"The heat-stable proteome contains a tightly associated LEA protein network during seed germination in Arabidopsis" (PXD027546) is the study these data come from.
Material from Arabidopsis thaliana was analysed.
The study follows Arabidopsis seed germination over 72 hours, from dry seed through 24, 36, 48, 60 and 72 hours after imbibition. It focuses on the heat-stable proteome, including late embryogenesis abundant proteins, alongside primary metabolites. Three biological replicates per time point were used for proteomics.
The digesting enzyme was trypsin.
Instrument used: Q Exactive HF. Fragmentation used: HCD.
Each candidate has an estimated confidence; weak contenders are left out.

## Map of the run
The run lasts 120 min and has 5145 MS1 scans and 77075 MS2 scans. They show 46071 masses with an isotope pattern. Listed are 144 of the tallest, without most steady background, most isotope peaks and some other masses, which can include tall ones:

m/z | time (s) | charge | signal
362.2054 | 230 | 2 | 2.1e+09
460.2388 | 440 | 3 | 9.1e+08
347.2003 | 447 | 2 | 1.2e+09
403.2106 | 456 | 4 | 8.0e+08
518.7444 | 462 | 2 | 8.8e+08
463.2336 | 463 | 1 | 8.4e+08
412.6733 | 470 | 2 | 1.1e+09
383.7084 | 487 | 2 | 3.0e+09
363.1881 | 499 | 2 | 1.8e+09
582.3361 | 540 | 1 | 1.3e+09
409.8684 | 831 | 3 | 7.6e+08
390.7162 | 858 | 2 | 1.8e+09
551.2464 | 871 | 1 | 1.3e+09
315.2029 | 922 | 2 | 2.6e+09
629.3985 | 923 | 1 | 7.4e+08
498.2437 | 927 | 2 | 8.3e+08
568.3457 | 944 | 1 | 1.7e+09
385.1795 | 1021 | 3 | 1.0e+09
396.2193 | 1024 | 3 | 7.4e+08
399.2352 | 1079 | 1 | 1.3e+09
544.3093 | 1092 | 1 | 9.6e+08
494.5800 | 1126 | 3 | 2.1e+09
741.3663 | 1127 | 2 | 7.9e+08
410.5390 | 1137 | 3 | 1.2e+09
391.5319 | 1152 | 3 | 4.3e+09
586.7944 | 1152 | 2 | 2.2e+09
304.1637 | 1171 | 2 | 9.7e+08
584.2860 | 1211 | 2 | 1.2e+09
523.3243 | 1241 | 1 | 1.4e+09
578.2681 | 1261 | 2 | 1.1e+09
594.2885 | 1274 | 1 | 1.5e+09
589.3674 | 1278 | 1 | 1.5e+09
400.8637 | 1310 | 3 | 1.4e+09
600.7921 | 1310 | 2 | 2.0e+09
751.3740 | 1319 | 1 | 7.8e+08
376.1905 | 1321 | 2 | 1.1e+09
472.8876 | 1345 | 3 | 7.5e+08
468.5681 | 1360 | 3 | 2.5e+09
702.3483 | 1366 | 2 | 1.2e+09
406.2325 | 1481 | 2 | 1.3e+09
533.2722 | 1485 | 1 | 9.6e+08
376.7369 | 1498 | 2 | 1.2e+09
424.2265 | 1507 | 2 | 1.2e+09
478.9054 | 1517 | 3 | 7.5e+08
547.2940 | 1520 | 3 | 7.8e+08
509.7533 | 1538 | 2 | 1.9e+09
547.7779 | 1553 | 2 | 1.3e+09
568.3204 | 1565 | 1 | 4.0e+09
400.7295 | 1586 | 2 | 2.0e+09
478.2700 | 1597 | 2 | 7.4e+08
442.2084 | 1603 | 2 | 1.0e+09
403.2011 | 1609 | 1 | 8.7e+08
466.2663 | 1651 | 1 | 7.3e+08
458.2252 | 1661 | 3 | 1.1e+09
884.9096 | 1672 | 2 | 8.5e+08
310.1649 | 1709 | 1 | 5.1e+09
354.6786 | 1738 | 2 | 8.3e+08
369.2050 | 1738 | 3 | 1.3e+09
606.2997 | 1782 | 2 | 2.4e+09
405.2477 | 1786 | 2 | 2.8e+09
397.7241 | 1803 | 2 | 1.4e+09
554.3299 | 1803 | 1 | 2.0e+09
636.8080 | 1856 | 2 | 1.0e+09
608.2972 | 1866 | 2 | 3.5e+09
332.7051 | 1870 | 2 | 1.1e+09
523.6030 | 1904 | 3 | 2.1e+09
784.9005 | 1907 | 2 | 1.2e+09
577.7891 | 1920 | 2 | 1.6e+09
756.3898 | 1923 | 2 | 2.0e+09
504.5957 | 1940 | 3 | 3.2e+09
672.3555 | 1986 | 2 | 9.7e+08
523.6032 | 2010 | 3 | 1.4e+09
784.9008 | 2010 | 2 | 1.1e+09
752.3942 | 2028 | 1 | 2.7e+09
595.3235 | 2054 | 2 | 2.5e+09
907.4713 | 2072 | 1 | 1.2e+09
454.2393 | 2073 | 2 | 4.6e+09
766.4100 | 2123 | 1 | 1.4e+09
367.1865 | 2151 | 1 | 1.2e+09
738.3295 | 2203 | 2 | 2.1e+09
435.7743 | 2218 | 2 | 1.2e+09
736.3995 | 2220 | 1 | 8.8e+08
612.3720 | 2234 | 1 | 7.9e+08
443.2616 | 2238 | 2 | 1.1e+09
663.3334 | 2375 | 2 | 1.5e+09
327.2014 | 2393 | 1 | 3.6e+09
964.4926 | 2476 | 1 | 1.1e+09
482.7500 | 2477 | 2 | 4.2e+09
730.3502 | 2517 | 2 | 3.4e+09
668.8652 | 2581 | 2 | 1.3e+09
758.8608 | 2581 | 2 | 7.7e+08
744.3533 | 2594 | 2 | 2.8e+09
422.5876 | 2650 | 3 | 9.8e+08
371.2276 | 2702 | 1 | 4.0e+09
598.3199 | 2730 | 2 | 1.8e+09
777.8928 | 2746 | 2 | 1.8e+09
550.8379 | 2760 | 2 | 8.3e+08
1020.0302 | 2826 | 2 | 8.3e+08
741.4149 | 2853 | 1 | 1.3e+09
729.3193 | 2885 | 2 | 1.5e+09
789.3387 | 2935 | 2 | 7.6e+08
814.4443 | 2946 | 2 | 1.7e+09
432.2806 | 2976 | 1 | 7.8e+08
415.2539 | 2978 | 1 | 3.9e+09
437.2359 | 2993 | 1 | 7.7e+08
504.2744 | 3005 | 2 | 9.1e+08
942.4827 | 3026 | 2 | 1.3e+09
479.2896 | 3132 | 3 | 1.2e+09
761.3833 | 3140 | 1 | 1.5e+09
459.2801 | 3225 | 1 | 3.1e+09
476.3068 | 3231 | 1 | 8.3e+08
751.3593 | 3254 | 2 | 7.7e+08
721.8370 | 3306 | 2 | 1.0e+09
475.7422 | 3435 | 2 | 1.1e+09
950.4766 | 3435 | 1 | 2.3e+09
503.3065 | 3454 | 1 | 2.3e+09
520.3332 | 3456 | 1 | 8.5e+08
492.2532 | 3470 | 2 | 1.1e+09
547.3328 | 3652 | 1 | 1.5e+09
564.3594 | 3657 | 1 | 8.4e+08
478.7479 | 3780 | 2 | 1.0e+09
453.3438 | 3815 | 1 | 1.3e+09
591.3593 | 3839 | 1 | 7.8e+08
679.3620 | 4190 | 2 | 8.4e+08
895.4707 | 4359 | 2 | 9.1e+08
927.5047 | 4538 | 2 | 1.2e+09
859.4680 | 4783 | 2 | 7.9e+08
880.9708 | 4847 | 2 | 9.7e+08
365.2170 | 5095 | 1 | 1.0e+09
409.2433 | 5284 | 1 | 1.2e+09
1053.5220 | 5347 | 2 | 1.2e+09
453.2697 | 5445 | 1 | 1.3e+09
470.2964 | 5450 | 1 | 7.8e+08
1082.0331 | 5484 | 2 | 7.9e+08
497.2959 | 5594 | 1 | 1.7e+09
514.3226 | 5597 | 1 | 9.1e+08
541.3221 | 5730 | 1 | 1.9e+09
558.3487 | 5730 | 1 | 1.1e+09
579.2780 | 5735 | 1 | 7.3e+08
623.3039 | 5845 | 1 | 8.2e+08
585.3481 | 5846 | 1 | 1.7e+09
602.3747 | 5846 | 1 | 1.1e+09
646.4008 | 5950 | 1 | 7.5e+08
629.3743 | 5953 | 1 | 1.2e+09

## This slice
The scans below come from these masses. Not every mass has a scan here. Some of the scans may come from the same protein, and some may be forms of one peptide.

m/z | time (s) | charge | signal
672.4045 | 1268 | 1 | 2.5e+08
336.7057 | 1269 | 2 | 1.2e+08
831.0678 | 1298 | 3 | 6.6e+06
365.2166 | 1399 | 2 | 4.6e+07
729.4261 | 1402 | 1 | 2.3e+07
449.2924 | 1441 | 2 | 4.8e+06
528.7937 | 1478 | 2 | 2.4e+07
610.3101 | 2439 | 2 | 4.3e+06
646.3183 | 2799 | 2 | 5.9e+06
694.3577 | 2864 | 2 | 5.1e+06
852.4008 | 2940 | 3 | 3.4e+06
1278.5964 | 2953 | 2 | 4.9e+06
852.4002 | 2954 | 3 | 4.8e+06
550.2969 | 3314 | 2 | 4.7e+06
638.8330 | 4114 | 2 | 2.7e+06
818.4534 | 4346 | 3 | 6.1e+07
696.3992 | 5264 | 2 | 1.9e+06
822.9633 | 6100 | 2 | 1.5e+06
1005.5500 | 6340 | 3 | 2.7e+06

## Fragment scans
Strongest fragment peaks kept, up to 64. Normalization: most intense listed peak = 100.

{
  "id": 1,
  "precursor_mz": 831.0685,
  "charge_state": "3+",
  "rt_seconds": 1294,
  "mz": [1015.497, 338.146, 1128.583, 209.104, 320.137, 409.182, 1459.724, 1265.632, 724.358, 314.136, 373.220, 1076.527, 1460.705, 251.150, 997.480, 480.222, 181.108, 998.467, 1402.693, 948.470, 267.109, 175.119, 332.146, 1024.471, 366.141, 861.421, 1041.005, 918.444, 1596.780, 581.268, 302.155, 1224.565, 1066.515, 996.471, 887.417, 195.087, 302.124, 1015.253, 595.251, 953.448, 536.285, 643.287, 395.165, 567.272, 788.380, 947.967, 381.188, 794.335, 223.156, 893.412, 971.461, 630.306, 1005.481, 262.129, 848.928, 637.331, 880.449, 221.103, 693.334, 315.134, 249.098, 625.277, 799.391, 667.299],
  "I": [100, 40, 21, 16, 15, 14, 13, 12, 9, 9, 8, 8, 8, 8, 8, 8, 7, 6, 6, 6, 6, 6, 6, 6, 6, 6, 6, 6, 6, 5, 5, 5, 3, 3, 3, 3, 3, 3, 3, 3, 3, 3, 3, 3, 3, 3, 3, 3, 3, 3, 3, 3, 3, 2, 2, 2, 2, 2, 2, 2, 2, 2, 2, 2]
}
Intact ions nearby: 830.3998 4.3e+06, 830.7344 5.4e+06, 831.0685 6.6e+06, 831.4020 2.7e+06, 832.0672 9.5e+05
Likeliest peptide: AEHAADAQVHGHHLPGHSTYPTR as its M+2 isotope
Match probability: 0.99
Labelled peaks:
ion	m/z
y1	175.119
internal HA-CO	181.108
internal HG	195.087
internal HA	209.104
internal HL-CO	223.156
internal EH-H2O	249.098
internal HL	251.150
internal EH	267.109
b3-H2O	320.137
internal HGH	332.146
b3	338.146
y3	373.220
a4	381.188
internal HAAD	395.165
b4	409.182
b5	480.222
y4	536.285
b6	595.251
y5	637.331
internal PGHSTY	643.287
y12-NH3^2+	693.334
y6	724.358
b8	794.335
y7	861.421
b9	893.412
y8	918.444
y17^2+	947.967
y17^2+ iso1	948.470
y18-H2O^2+	996.471
y9-H2O	997.480
y9-NH3	998.467
y18^2+	1005.481
y9	1015.497
y19^2+	1041.005
y20^2+	1076.527
y10	1128.583
b12	1224.565
y11	1265.632
y12	1402.693
y13	1459.724
y14	1596.780

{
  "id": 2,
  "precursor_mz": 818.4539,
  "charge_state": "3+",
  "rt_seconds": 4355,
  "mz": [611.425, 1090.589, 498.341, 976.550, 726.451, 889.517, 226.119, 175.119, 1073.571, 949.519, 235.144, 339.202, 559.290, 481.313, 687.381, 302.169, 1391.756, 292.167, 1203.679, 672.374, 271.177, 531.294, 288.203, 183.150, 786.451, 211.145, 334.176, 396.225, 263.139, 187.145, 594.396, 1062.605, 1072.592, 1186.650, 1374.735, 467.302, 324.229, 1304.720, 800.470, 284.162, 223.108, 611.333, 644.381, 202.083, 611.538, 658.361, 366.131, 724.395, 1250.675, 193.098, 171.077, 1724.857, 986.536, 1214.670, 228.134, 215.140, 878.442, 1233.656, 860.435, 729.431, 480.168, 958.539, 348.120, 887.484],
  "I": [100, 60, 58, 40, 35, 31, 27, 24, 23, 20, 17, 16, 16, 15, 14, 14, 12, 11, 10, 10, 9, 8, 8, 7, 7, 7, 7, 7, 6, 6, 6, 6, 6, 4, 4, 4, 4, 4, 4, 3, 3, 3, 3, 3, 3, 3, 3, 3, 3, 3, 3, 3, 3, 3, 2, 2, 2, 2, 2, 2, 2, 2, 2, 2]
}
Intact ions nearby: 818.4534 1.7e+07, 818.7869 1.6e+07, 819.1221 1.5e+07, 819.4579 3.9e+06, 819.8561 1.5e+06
Likeliest peptide: no reliable match

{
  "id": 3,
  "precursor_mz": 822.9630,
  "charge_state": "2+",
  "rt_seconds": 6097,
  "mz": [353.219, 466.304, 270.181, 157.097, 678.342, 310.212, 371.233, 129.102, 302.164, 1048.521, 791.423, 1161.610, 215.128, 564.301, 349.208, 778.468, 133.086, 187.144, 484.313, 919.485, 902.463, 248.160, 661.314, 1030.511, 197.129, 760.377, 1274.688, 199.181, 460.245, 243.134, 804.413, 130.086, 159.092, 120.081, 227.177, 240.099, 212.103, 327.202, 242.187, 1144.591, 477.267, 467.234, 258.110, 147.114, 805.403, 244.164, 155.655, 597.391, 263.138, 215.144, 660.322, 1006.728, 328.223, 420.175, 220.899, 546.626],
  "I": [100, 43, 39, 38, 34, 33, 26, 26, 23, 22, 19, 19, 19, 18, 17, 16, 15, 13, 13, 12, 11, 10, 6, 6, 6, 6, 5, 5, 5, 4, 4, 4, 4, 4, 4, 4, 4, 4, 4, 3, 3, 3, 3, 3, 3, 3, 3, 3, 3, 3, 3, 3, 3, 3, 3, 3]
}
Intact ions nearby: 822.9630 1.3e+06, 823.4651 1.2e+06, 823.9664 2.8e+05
Likeliest peptide: (+43.01)-LITLLEQINSQTTK
Match probability: 0.90
Labelled peaks:
ion	m/z
a1	129.102
y1-NH3	130.086
y1	147.114
b1	157.097
internal LL-CO	199.181
internal LL	227.177
internal EQ-H2O	240.099
a2	242.187
internal LE	243.134
y2	248.160
internal EQ	258.110
b2	270.181
internal ITL-H2O	310.212
internal ITL	328.223
y3	349.208
b3-H2O	353.219
b3	371.233
y8^2+	460.245
b4-H2O	466.304
y4	477.267
b4	484.313
y5	564.301
b5	597.391
y6-H2O	660.322
y6-NH3	661.314
y6	678.342
y7	791.423
y8-NH3	902.463
y8	919.485
y9-H2O	1030.511
y9	1048.521
y10-NH3	1144.591
y10	1161.610
y11	1274.688

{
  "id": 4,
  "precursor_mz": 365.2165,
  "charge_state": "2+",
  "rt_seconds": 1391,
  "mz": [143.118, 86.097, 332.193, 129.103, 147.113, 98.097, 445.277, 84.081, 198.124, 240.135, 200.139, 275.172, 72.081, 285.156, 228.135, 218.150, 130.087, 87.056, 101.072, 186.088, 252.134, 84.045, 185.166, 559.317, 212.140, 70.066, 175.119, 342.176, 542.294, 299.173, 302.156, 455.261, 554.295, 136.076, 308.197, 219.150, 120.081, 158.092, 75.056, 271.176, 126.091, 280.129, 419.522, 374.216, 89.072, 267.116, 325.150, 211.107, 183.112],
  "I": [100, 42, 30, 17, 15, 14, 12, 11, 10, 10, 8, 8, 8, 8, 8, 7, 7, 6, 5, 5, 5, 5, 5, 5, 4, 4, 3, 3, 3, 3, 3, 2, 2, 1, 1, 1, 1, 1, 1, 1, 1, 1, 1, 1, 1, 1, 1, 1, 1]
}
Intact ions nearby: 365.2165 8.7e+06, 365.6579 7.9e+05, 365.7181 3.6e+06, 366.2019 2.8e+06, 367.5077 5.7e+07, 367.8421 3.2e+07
Likeliest peptide: (+57.02)-LNIGGAK
Match probability: 0.90
Labelled peaks:
ion	m/z
immonium K-NH3	84.081
immonium L/I	86.097
immonium N	87.056
y1-H2O	129.103
y1-NH3	130.087
a1	143.118
y1	147.113
internal GGA	186.088
y2-H2O	200.139
y2	218.150
internal NI	228.135
y3	275.172
b2	285.156
internal IGGA	299.173
y4	332.193
internal NIGG	342.176
y5	445.277
b4	455.261
y6-NH3	542.294
y6	559.317

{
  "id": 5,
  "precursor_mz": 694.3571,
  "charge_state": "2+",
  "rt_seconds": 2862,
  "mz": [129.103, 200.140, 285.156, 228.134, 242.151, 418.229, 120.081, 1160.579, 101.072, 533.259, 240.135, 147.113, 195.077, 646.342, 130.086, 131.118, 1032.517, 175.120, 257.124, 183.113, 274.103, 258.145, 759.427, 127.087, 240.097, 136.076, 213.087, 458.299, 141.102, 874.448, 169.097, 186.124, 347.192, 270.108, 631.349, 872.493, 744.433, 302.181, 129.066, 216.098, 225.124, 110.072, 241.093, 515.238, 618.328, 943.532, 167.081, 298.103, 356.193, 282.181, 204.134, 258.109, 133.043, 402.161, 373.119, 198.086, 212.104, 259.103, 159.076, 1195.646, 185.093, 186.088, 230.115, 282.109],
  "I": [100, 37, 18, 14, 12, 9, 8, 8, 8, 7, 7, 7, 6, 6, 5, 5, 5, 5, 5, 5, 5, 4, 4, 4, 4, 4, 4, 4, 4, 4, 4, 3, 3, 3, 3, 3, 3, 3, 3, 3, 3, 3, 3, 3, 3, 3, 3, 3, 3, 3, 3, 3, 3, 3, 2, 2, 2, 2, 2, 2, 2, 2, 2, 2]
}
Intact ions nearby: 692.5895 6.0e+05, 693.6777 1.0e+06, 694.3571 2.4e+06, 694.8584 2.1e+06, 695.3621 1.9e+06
Likeliest peptide: (+57.02)-VAGASADILDAAEK
Match probability: 0.70
Labelled peaks:
ion	m/z
internal AG-CO	101.072
internal AG	129.066
a1	129.103
y1-NH3	130.086
y1	147.113
internal AS	159.076
internal GAS-H2O	198.086
a2	200.140
internal ASA-H2O	212.104
internal GAS	216.098
b2	228.134
internal ASA	230.115
internal DAA	258.109
y2-H2O	258.145
internal SAD	274.103
b3	285.156
y3	347.192
b4	356.193
y4	418.229
y5	533.259
y6	646.342
y7	759.427
y8	874.448
y10	1032.517
y12	1160.579

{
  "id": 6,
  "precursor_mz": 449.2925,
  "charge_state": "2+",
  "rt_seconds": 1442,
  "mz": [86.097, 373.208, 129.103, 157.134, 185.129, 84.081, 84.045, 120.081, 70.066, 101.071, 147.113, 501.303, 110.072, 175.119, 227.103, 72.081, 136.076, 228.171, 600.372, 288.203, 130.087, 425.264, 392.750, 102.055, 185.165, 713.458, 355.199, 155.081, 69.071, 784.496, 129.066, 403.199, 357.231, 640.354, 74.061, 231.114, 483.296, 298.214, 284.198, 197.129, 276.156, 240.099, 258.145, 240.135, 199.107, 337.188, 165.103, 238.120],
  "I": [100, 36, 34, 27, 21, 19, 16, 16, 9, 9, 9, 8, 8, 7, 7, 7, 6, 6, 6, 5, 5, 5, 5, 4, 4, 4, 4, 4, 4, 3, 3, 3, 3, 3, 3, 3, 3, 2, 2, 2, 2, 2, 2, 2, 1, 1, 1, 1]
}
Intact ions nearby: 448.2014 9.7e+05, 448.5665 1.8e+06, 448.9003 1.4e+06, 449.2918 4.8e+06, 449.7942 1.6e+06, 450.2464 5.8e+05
Likeliest peptide: IALVKPEK
Match probability: 0.99
Labelled peaks:
ion	m/z
immonium P	70.066
immonium V	72.081
immonium E-H2O	84.045
immonium K-NH3	84.081
immonium L/I	86.097
immonium E	102.055
y1-H2O	129.103
y1-NH3	130.087
y1	147.113
a2	157.134
b2	185.129
internal PE-CO	199.107
internal PE	227.103
internal VK	228.171
y2-H2O	258.145
y2	276.156
internal ALV	284.198
b3	298.214
y3-H2O	355.199
y6^2+	357.231
y3	373.208
y7^2+	392.750
y4-H2O	483.296
y4	501.303
y5	600.372
y6	713.458
y7	784.496

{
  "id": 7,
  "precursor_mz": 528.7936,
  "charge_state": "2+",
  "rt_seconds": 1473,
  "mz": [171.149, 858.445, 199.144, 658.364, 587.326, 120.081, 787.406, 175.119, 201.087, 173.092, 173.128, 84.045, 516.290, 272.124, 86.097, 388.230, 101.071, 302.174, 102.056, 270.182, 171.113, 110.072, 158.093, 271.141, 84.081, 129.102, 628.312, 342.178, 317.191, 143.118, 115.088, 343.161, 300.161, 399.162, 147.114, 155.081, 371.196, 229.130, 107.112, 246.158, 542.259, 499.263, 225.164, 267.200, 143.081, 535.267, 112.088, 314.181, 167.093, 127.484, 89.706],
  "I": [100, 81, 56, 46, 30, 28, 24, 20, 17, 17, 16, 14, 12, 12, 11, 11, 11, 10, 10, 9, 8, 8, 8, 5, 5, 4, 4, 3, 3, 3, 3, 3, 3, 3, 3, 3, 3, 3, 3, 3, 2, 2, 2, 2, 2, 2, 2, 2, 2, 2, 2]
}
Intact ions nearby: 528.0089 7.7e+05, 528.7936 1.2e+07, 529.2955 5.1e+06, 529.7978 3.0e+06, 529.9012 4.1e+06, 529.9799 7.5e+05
Likeliest peptide: VVAEAAQAAAR
Match probability: 0.99
Labelled peaks:
ion	m/z
immonium E-H2O	84.045
immonium Q	101.071
immonium E	102.056
immonium R-NH3	112.088
internal AA-CO	115.088
internal AA	143.081
internal VA-CO	143.118
y1-NH3	158.093
internal VA	171.113
a2	171.149
internal AE-CO	173.092
y1	175.119
b2	199.144
internal AE	201.087
y2-NH3	229.130
y2	246.158
b3	270.182
internal AAQ	271.141
internal AEA	272.124
y3	317.191
internal AAQA	342.178
internal AEAA	343.161
internal VAEA	371.196
y4	388.230
y5-NH3	499.263
y5	516.290
y6	587.326
y7	658.364
y8	787.406
y9	858.445

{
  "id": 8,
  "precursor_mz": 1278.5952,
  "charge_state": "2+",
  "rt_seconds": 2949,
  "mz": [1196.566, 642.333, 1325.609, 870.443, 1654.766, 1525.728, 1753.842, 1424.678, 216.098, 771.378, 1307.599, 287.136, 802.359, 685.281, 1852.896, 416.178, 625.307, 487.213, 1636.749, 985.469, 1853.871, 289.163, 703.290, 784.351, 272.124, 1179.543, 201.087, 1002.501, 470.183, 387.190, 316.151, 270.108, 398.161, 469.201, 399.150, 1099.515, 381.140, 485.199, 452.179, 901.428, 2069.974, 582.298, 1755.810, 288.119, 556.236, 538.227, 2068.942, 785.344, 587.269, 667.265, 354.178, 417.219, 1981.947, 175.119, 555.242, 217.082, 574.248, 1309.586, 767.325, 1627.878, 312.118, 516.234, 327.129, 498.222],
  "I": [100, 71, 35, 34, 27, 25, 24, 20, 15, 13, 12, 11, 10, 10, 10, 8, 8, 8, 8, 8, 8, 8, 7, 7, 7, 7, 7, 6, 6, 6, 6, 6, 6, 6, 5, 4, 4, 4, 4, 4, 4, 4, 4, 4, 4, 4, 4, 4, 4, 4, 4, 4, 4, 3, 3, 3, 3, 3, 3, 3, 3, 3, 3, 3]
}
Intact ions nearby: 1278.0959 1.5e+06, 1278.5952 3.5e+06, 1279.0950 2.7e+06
Likeliest peptide: SQAEASEVVETVEPNDVEPQQGGR as its M+1 isotope
Match probability: 0.99
Labelled peaks:
ion	m/z
y1	175.119
internal AE	201.087
b2	216.098
internal SE	217.082
b3-NH3	270.108
internal AEA	272.124
b3	287.136
internal EAS	288.119
y3	289.163
internal SEV	316.151
internal PND	327.129
internal PQQ	354.178
internal ASEV	387.190
b4-NH3	399.150
b4	416.178
y4	417.219
b5-H2O	469.201
b5	487.213
internal PNDVE	555.242
b6-H2O	556.236
b6	574.248
y6-NH3	625.307
y6	642.333
b7-H2O	685.281
b7	703.290
y7	771.378
b8-H2O	784.351
b8	802.359
y8	870.443
b9	901.428
y9	985.469
y10	1099.515
y11-NH3	1179.543
y11	1196.566
y12-H2O	1307.599
y12	1325.609
y13	1424.678
y14	1525.728
y15-H2O	1636.749
y15	1654.766
y16	1753.842
y17	1852.896
y18	1981.947

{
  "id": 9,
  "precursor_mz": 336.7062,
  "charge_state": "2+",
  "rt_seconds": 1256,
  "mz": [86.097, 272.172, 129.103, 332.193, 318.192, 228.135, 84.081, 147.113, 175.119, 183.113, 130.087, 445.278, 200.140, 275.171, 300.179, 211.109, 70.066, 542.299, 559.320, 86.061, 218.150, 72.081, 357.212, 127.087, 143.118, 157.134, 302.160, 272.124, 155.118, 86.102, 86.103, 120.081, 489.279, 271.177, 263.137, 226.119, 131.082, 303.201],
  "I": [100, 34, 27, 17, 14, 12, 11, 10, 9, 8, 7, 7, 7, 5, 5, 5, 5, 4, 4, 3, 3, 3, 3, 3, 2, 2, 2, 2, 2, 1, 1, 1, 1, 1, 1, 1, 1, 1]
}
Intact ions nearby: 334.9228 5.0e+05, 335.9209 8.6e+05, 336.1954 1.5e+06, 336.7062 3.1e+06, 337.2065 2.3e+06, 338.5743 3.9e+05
Compared with scan 4, this peptide measures about 57.02 Da lighter. Recurring here: that scan's y1, y2, y3, y4, y5 and y6. Shifted by that mass: scan 4's b2 to 228.135.
Likeliest peptide: LNIGGAK
Match probability: 0.99
Labelled peaks:
ion	m/z
immonium K-NH3	84.081
immonium L/I	86.097
y1-H2O	129.103
y1-NH3	130.087
y1	147.113
a2	200.140
b2-NH3	211.109
y2	218.150
b2	228.135
y3	275.171
y4	332.193
y5	445.278
y6-NH3	542.299
y6	559.320

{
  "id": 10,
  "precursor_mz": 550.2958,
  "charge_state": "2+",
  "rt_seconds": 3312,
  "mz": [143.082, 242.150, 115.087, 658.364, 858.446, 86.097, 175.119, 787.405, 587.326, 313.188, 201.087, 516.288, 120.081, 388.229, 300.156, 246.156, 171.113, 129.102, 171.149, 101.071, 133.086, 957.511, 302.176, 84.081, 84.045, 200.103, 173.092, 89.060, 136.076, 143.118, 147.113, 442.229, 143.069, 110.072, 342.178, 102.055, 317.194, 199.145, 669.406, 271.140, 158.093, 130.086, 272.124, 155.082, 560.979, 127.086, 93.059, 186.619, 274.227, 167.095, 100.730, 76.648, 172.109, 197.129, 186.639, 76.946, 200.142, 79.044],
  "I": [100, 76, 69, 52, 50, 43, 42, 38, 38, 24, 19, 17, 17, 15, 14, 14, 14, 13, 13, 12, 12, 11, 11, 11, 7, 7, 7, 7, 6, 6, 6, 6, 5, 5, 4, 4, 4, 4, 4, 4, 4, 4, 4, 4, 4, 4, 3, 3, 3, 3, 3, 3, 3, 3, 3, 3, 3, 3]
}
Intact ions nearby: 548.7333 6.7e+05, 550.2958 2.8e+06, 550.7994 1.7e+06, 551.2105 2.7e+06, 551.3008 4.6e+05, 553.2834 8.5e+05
Against scan 7, the neutral mass is about 43.00 Da heavier. The peaks in common include scan 7's y2, y3, y4, y5, y6, y7, y8 and y9. Moved by the same mass: that scan's b2 to 242.150, b3 to 313.188.
Likeliest peptide: (+43.01)-VVAEAAQAAAR
Match probability: 0.90
Labelled peaks:
ion	m/z
immonium E-H2O	84.045
immonium Q	101.071
immonium E	102.055
a1	115.087
b1	143.082
internal VA-CO	143.118
y1-NH3	158.093
internal VA	171.113
internal AQ-CO	172.109
internal AE-CO	173.092
y1	175.119
internal AQ	200.103
internal AE	201.087
b2	242.150
y2	246.156
internal AAQ	271.140
internal AEA	272.124
internal VAE	300.156
b3	313.188
y3	317.194
internal AAQA	342.178
y4	388.229
b4	442.229
y5	516.288
y6	587.326
y7	658.364
y8	787.405
y9	858.446
y10	957.511

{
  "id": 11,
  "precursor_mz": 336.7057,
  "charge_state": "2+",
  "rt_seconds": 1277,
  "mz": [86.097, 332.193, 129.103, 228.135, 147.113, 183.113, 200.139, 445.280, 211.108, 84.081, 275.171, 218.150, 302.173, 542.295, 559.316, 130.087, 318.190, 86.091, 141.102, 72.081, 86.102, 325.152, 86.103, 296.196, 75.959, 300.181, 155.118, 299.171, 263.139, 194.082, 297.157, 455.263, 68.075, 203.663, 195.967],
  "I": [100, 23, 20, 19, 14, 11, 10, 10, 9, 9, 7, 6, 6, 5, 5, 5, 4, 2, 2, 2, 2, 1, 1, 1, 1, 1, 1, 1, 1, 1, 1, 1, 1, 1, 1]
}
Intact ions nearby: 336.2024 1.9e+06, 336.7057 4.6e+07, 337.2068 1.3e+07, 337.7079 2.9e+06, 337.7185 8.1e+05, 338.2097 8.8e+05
The same precursor as scan 9 and at about the same time. Recurring here: that scan's b2, y1, y2, y3, y4, y5 and y6.
Likeliest peptide: LNIGGAK
Match probability: 0.99
Labelled peaks:
ion	m/z
immonium K-NH3	84.081
immonium L/I	86.097
y1-H2O	129.103
y1-NH3	130.087
y1	147.113
a2	200.139
b2-NH3	211.108
y2	218.150
b2	228.135
y3	275.171
internal IGGA	299.171
y4	332.193
y5	445.280
b5	455.263
y6-NH3	542.295
y6	559.316

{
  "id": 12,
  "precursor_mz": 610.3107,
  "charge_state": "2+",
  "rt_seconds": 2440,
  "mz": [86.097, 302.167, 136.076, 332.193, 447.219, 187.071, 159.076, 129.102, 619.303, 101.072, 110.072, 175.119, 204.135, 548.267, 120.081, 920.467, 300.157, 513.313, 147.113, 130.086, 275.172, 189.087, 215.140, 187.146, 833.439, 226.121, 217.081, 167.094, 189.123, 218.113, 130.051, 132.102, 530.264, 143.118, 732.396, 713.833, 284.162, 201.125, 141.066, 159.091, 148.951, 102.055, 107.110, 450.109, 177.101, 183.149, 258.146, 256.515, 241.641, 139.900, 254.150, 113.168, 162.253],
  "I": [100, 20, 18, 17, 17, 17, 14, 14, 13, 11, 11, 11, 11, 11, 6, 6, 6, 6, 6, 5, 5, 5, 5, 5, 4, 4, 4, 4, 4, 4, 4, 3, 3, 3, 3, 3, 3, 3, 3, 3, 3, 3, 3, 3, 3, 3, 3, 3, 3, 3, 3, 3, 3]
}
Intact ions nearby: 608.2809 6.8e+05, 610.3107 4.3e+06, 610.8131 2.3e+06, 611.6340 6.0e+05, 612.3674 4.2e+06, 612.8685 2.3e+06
Likeliest peptide: DAISTLATN(+0.98)GAGK
Match probability: 0.99
Labelled peaks:
ion	m/z
immonium L/I	86.097
y1-H2O	129.102
y1-NH3	130.086
y1	147.113
a2	159.076
b2	187.071
internal TL-CO	187.146
internal ST	189.087
internal IS	201.125
y2	204.135
internal TL	215.140
internal TN(+0.98)	217.081
y3-NH3	258.146
y3	275.172
b3	300.157
y4	332.193
y5	447.219
y6-H2O	530.264
y6	548.267
y7	619.303
y8	732.396
y9	833.439
y10	920.467

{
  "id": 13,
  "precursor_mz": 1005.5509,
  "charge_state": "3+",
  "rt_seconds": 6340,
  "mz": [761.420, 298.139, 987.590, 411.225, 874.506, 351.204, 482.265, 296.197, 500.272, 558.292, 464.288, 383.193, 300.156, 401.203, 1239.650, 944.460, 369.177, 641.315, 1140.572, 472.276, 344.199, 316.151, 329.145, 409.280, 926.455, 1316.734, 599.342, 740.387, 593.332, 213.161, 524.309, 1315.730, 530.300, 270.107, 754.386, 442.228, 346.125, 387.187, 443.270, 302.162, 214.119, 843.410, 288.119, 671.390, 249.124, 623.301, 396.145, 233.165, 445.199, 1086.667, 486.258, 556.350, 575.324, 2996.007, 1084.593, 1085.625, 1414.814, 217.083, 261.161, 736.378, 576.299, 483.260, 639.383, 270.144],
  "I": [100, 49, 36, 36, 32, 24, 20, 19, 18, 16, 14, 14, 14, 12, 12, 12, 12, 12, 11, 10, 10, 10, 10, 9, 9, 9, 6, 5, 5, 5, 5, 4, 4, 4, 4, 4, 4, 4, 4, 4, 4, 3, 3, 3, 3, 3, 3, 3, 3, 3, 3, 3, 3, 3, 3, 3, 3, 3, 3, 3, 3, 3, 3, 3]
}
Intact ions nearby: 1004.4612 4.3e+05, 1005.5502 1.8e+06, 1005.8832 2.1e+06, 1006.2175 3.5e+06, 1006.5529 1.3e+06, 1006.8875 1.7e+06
Likeliest peptide: LADTVVDETPVVIFTVDNVLLPAELFGK
Match probability: 0.99
Labelled peaks:
ion	m/z
internal VI	213.161
internal NV	214.119
internal DT	217.083
internal IF-CO	233.165
internal FT	249.124
internal IF	261.161
internal ADT-H2O	270.107
internal ADT	288.119
internal PVV	296.197
internal PAE	298.139
b3	300.156
internal DTV	316.151
internal VDN	329.145
internal DET	346.125
y3	351.204
b4-H2O	383.193
internal ADTV	387.187
b4	401.203
internal PVVI	409.280
internal LPAE	411.225
internal DNVL	442.228
y4	464.288
a5	472.276
b5-H2O	482.265
b5	500.272
internal PVVIF	556.350
internal PAELF	558.292
y5-H2O	575.324
y5-NH3	576.299
y5	593.332
b6	599.342
y7	761.420
b8	843.410
y8	874.506
b9-H2O	926.455
b9	944.460
y9	987.590
y10	1086.667
b11	1140.572
b12	1239.650
y12	1315.730

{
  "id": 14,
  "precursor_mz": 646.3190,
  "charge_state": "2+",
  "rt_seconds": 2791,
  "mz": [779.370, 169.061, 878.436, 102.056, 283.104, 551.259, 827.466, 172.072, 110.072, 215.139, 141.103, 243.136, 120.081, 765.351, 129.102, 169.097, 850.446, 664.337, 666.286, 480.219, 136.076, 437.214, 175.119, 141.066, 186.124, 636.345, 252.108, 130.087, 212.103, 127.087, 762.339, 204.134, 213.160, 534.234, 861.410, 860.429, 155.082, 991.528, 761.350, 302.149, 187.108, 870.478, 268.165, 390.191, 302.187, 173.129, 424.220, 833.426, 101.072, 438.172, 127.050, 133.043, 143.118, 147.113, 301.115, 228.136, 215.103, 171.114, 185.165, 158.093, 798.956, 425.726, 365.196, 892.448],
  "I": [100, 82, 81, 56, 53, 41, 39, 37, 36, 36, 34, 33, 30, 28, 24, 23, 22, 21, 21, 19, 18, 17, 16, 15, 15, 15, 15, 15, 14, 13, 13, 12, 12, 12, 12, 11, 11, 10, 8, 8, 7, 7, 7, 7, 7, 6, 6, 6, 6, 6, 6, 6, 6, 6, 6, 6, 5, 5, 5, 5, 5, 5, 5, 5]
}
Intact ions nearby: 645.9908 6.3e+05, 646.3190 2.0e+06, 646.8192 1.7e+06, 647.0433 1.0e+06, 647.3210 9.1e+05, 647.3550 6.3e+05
Likeliest peptide: (+43.01)-QELMARQGMGK
Match probability: 0.85
Labelled peaks:
ion	m/z
immonium Q	101.072
immonium E	102.056
y1-H2O	129.102
y1-NH3	130.087
y1	147.113
b1	172.072
y2-H2O	186.124
y2-NH3	187.108
y2	204.134
b2-H2O	283.104
b2	301.115
y8-NH3	861.410
y8	878.436
y9	991.528

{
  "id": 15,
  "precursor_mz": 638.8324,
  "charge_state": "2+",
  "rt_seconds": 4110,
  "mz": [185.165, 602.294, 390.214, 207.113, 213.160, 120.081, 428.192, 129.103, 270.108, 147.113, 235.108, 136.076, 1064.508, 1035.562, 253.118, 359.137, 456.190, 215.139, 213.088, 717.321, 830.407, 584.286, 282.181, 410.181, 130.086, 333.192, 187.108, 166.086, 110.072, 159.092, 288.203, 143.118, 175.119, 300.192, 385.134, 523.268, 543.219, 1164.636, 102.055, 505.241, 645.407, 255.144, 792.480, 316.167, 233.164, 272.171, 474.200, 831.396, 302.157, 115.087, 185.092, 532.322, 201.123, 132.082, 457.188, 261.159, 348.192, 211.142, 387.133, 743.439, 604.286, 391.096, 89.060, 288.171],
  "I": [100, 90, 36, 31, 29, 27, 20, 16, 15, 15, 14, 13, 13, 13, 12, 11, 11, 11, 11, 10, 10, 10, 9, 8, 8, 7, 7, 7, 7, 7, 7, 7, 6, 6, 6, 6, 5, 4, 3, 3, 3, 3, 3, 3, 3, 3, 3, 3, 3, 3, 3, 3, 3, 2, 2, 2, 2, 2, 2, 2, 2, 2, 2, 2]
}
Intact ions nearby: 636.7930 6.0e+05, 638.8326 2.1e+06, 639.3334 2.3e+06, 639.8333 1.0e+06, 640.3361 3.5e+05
Likeliest peptide: IVSFLDPDGWK
Match probability: 0.99
Labelled peaks:
ion	m/z
immonium F	120.081
y1-H2O	129.103
y1-NH3	130.086
y1	147.113
immonium W	159.092
internal DP-CO	185.092
a2	185.165
internal VS	187.108
internal SF-CO	207.113
internal DP	213.088
b2	213.160
internal FL-CO	233.164
internal SF	235.108
internal FL	261.159
internal PDG	270.108
b3-H2O	282.181
b3	300.192
y2-NH3	316.167
y2	333.192
internal SFL	348.192
internal DGW	359.137
internal DPDG	385.134
y3	390.214
internal PDGW	456.190
y4	505.241
y5-H2O	584.286
y5	602.294
y6	717.321
y7	830.407
y9	1064.508

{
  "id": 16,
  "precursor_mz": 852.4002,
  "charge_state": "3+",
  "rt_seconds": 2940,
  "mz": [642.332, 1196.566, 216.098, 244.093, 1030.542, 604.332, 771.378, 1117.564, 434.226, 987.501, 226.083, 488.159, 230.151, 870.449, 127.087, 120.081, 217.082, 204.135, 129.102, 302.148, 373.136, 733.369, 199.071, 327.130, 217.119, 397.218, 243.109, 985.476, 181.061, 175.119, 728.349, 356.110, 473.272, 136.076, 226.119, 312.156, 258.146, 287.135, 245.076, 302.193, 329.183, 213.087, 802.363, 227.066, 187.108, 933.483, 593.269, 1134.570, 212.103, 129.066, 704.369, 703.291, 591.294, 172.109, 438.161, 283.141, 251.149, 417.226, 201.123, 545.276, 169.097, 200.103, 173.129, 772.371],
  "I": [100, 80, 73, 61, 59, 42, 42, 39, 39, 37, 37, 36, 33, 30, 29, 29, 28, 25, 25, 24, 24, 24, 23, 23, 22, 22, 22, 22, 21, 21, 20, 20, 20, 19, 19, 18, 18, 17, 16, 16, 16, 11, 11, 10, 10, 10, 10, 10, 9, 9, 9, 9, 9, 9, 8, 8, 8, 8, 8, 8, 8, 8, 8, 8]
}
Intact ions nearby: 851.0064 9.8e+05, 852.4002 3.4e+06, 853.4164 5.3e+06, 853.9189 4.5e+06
Likeliest peptide: SQAEASEVVETVEPNDVEPQQGGR
Match probability: 0.99
Labelled peaks:
ion	m/z
y1	175.119
b2-NH3	199.071
b2	216.098
internal QGG	243.109
b3	287.135
internal PND	327.130
y4	417.226
y5	545.276
y6	642.332
b7	703.291
y7	771.378
b8	802.363
y8	870.449
y9	985.476
y11	1196.566

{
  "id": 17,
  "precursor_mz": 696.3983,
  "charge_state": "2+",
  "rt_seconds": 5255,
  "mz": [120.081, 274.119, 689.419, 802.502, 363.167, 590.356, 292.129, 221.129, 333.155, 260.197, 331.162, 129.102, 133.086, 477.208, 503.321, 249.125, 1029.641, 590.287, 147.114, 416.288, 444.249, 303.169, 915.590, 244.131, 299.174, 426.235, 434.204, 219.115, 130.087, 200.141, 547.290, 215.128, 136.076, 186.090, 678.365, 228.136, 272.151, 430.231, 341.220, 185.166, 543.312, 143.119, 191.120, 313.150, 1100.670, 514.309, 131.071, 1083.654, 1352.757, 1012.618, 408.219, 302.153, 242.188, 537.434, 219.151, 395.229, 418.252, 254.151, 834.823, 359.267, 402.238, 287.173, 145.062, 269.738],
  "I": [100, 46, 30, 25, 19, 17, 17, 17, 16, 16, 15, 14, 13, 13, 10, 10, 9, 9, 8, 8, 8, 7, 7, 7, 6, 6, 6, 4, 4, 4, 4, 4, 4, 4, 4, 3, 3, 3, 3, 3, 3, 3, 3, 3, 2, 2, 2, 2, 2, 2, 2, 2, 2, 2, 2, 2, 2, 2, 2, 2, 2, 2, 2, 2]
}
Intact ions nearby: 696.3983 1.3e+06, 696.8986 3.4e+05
Likeliest peptide: (+43.01)-TFANLLVSSGVIK
Match probability: 0.45
Lower-ranked matches: (+43.01)-TFANLLVSSGVLK (0.45)
Leucine and isoleucine cannot be told apart here.
Labelled peaks, assuming the first:
ion	m/z
immonium F	120.081
y1-H2O	129.102
y1-NH3	130.087
b1	145.062
y1	147.114
internal AN	186.090
internal FA-CO	191.120
internal NL-CO	200.141
internal FA	219.115
internal NL	228.136
y2-H2O	242.188
internal SGV	244.131
y2	260.197
b2-H2O	274.119
b2	292.129
internal ANL	299.174
internal VSSG	331.162
internal FAN	333.155
internal NLL	341.220
y3	359.267
b3	363.167
y4	416.288
b4	477.208
y5	503.321
b5	590.287
y6	590.356
y7	689.419
y8	802.502
y9	915.590
y10-NH3	1012.618
y10	1029.641
y11-NH3	1083.654
y11	1100.670

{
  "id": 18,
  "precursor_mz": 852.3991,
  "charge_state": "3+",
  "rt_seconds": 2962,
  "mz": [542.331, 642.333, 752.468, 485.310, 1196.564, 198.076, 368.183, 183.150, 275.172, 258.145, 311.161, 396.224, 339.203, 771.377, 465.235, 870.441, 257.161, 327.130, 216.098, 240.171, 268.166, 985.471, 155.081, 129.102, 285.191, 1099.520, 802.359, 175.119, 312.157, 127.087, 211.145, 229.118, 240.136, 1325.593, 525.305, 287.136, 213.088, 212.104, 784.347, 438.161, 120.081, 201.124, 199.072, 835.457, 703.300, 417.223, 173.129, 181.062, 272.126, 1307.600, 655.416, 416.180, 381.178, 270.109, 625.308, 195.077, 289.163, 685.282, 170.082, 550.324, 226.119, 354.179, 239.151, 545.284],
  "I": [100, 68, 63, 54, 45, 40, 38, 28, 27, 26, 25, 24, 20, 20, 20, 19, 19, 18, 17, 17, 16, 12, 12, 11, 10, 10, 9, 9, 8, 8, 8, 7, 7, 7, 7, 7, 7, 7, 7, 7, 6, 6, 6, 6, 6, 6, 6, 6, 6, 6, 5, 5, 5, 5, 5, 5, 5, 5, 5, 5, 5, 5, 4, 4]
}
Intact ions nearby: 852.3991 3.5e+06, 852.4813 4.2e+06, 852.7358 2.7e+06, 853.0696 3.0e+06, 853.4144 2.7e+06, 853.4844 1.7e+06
Same precursor as scan 16 and at about the same time. The peaks in common include that scan's y1, y4, y5, y6, y7, y8, y9 and y11.
Likeliest peptide: SQAEASEVVETVEPNDVEPQQGGR
Match probability: 0.99
Labelled peaks:
ion	m/z
y1	175.119
b2-NH3	199.072
b2	216.098
b3-NH3	270.109
internal AEA	272.126
b3	287.136
y3	289.163
internal PND	327.130
internal PQQ	354.179
b4	416.180
y4	417.223
y5	545.284
y6-NH3	625.308
y6	642.333
b7-H2O	685.282
b7	703.300
y7	771.377
b8-H2O	784.347
b8	802.359
y8	870.441
y9	985.471
y10	1099.520
y11	1196.564
y12-H2O	1307.600

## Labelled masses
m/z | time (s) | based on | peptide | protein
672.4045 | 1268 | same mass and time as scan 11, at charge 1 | LNIGGAK | LEA18
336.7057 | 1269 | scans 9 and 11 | LNIGGAK | LEA18
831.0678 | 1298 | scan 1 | AEHAADAQVHGHHLPGHSTYPTR as its M+2 isotope | LEA18
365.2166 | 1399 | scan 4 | (+57.02)-LNIGGAK | LEA18
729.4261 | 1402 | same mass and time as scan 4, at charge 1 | (+57.02)-LNIGGAK | LEA18
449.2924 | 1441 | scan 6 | IALVKPEK | PDCD5
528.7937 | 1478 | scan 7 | VVAEAAQAAAR | At1g13930
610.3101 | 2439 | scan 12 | DAISTLATN(+0.98)GAGK | FLA10
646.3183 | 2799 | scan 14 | (+43.01)-QELMARQGMGK | PDCD5
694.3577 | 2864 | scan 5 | (+57.02)-VAGASADILDAAEK (uncertain) | At1g13930, if the peptide is right
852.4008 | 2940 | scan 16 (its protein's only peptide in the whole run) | SQAEASEVVETVEPNDVEPQQGGR | M17 (rests on one peptide)
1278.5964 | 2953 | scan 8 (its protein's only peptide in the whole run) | SQAEASEVVETVEPNDVEPQQGGR as its M+1 isotope | M17 (rests on one peptide)
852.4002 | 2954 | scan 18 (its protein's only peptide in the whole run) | SQAEASEVVETVEPNDVEPQQGGR | M17 (rests on one peptide)
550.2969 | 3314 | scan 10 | (+43.01)-VVAEAAQAAAR | At1g13930
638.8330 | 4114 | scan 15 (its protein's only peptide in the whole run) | IVSFLDPDGWK | GLX1 (rests on one peptide)
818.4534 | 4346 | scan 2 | unknown | -
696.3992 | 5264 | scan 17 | (+43.01)-TFANLLVSSGVIK (I or L uncertain) | FLA10 (or a close relative)
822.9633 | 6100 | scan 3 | (+43.01)-LITLLEQINSQTTK | PDCD5
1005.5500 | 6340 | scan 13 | LADTVVDETPVVIFTVDNVLLPAELFGK | FLA10

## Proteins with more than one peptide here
- Scans 1, 4, 9 and 11: 2 peptides of Late embryogenesis abundant protein 18 (LEA18, Q96273). These scans cover residues 19-25 and 64-86 of its 97 residues.
- Scans 3, 6 and 14: 3 peptides of Double-stranded DNA-binding family protein (PDCD5, F4I354). These scans cover residues 2-12, 55-62 and 88-101 of its 138 residues.
- Scans 12, 13 and 17: 3 peptides of Fasciclin-like arabinogalactan protein 10 (FLA10, Q9LZX4). These scans cover residues 202-214, 273-285 and 308-335 of its 422 residues. 1 of the peptides could also come from a close relative.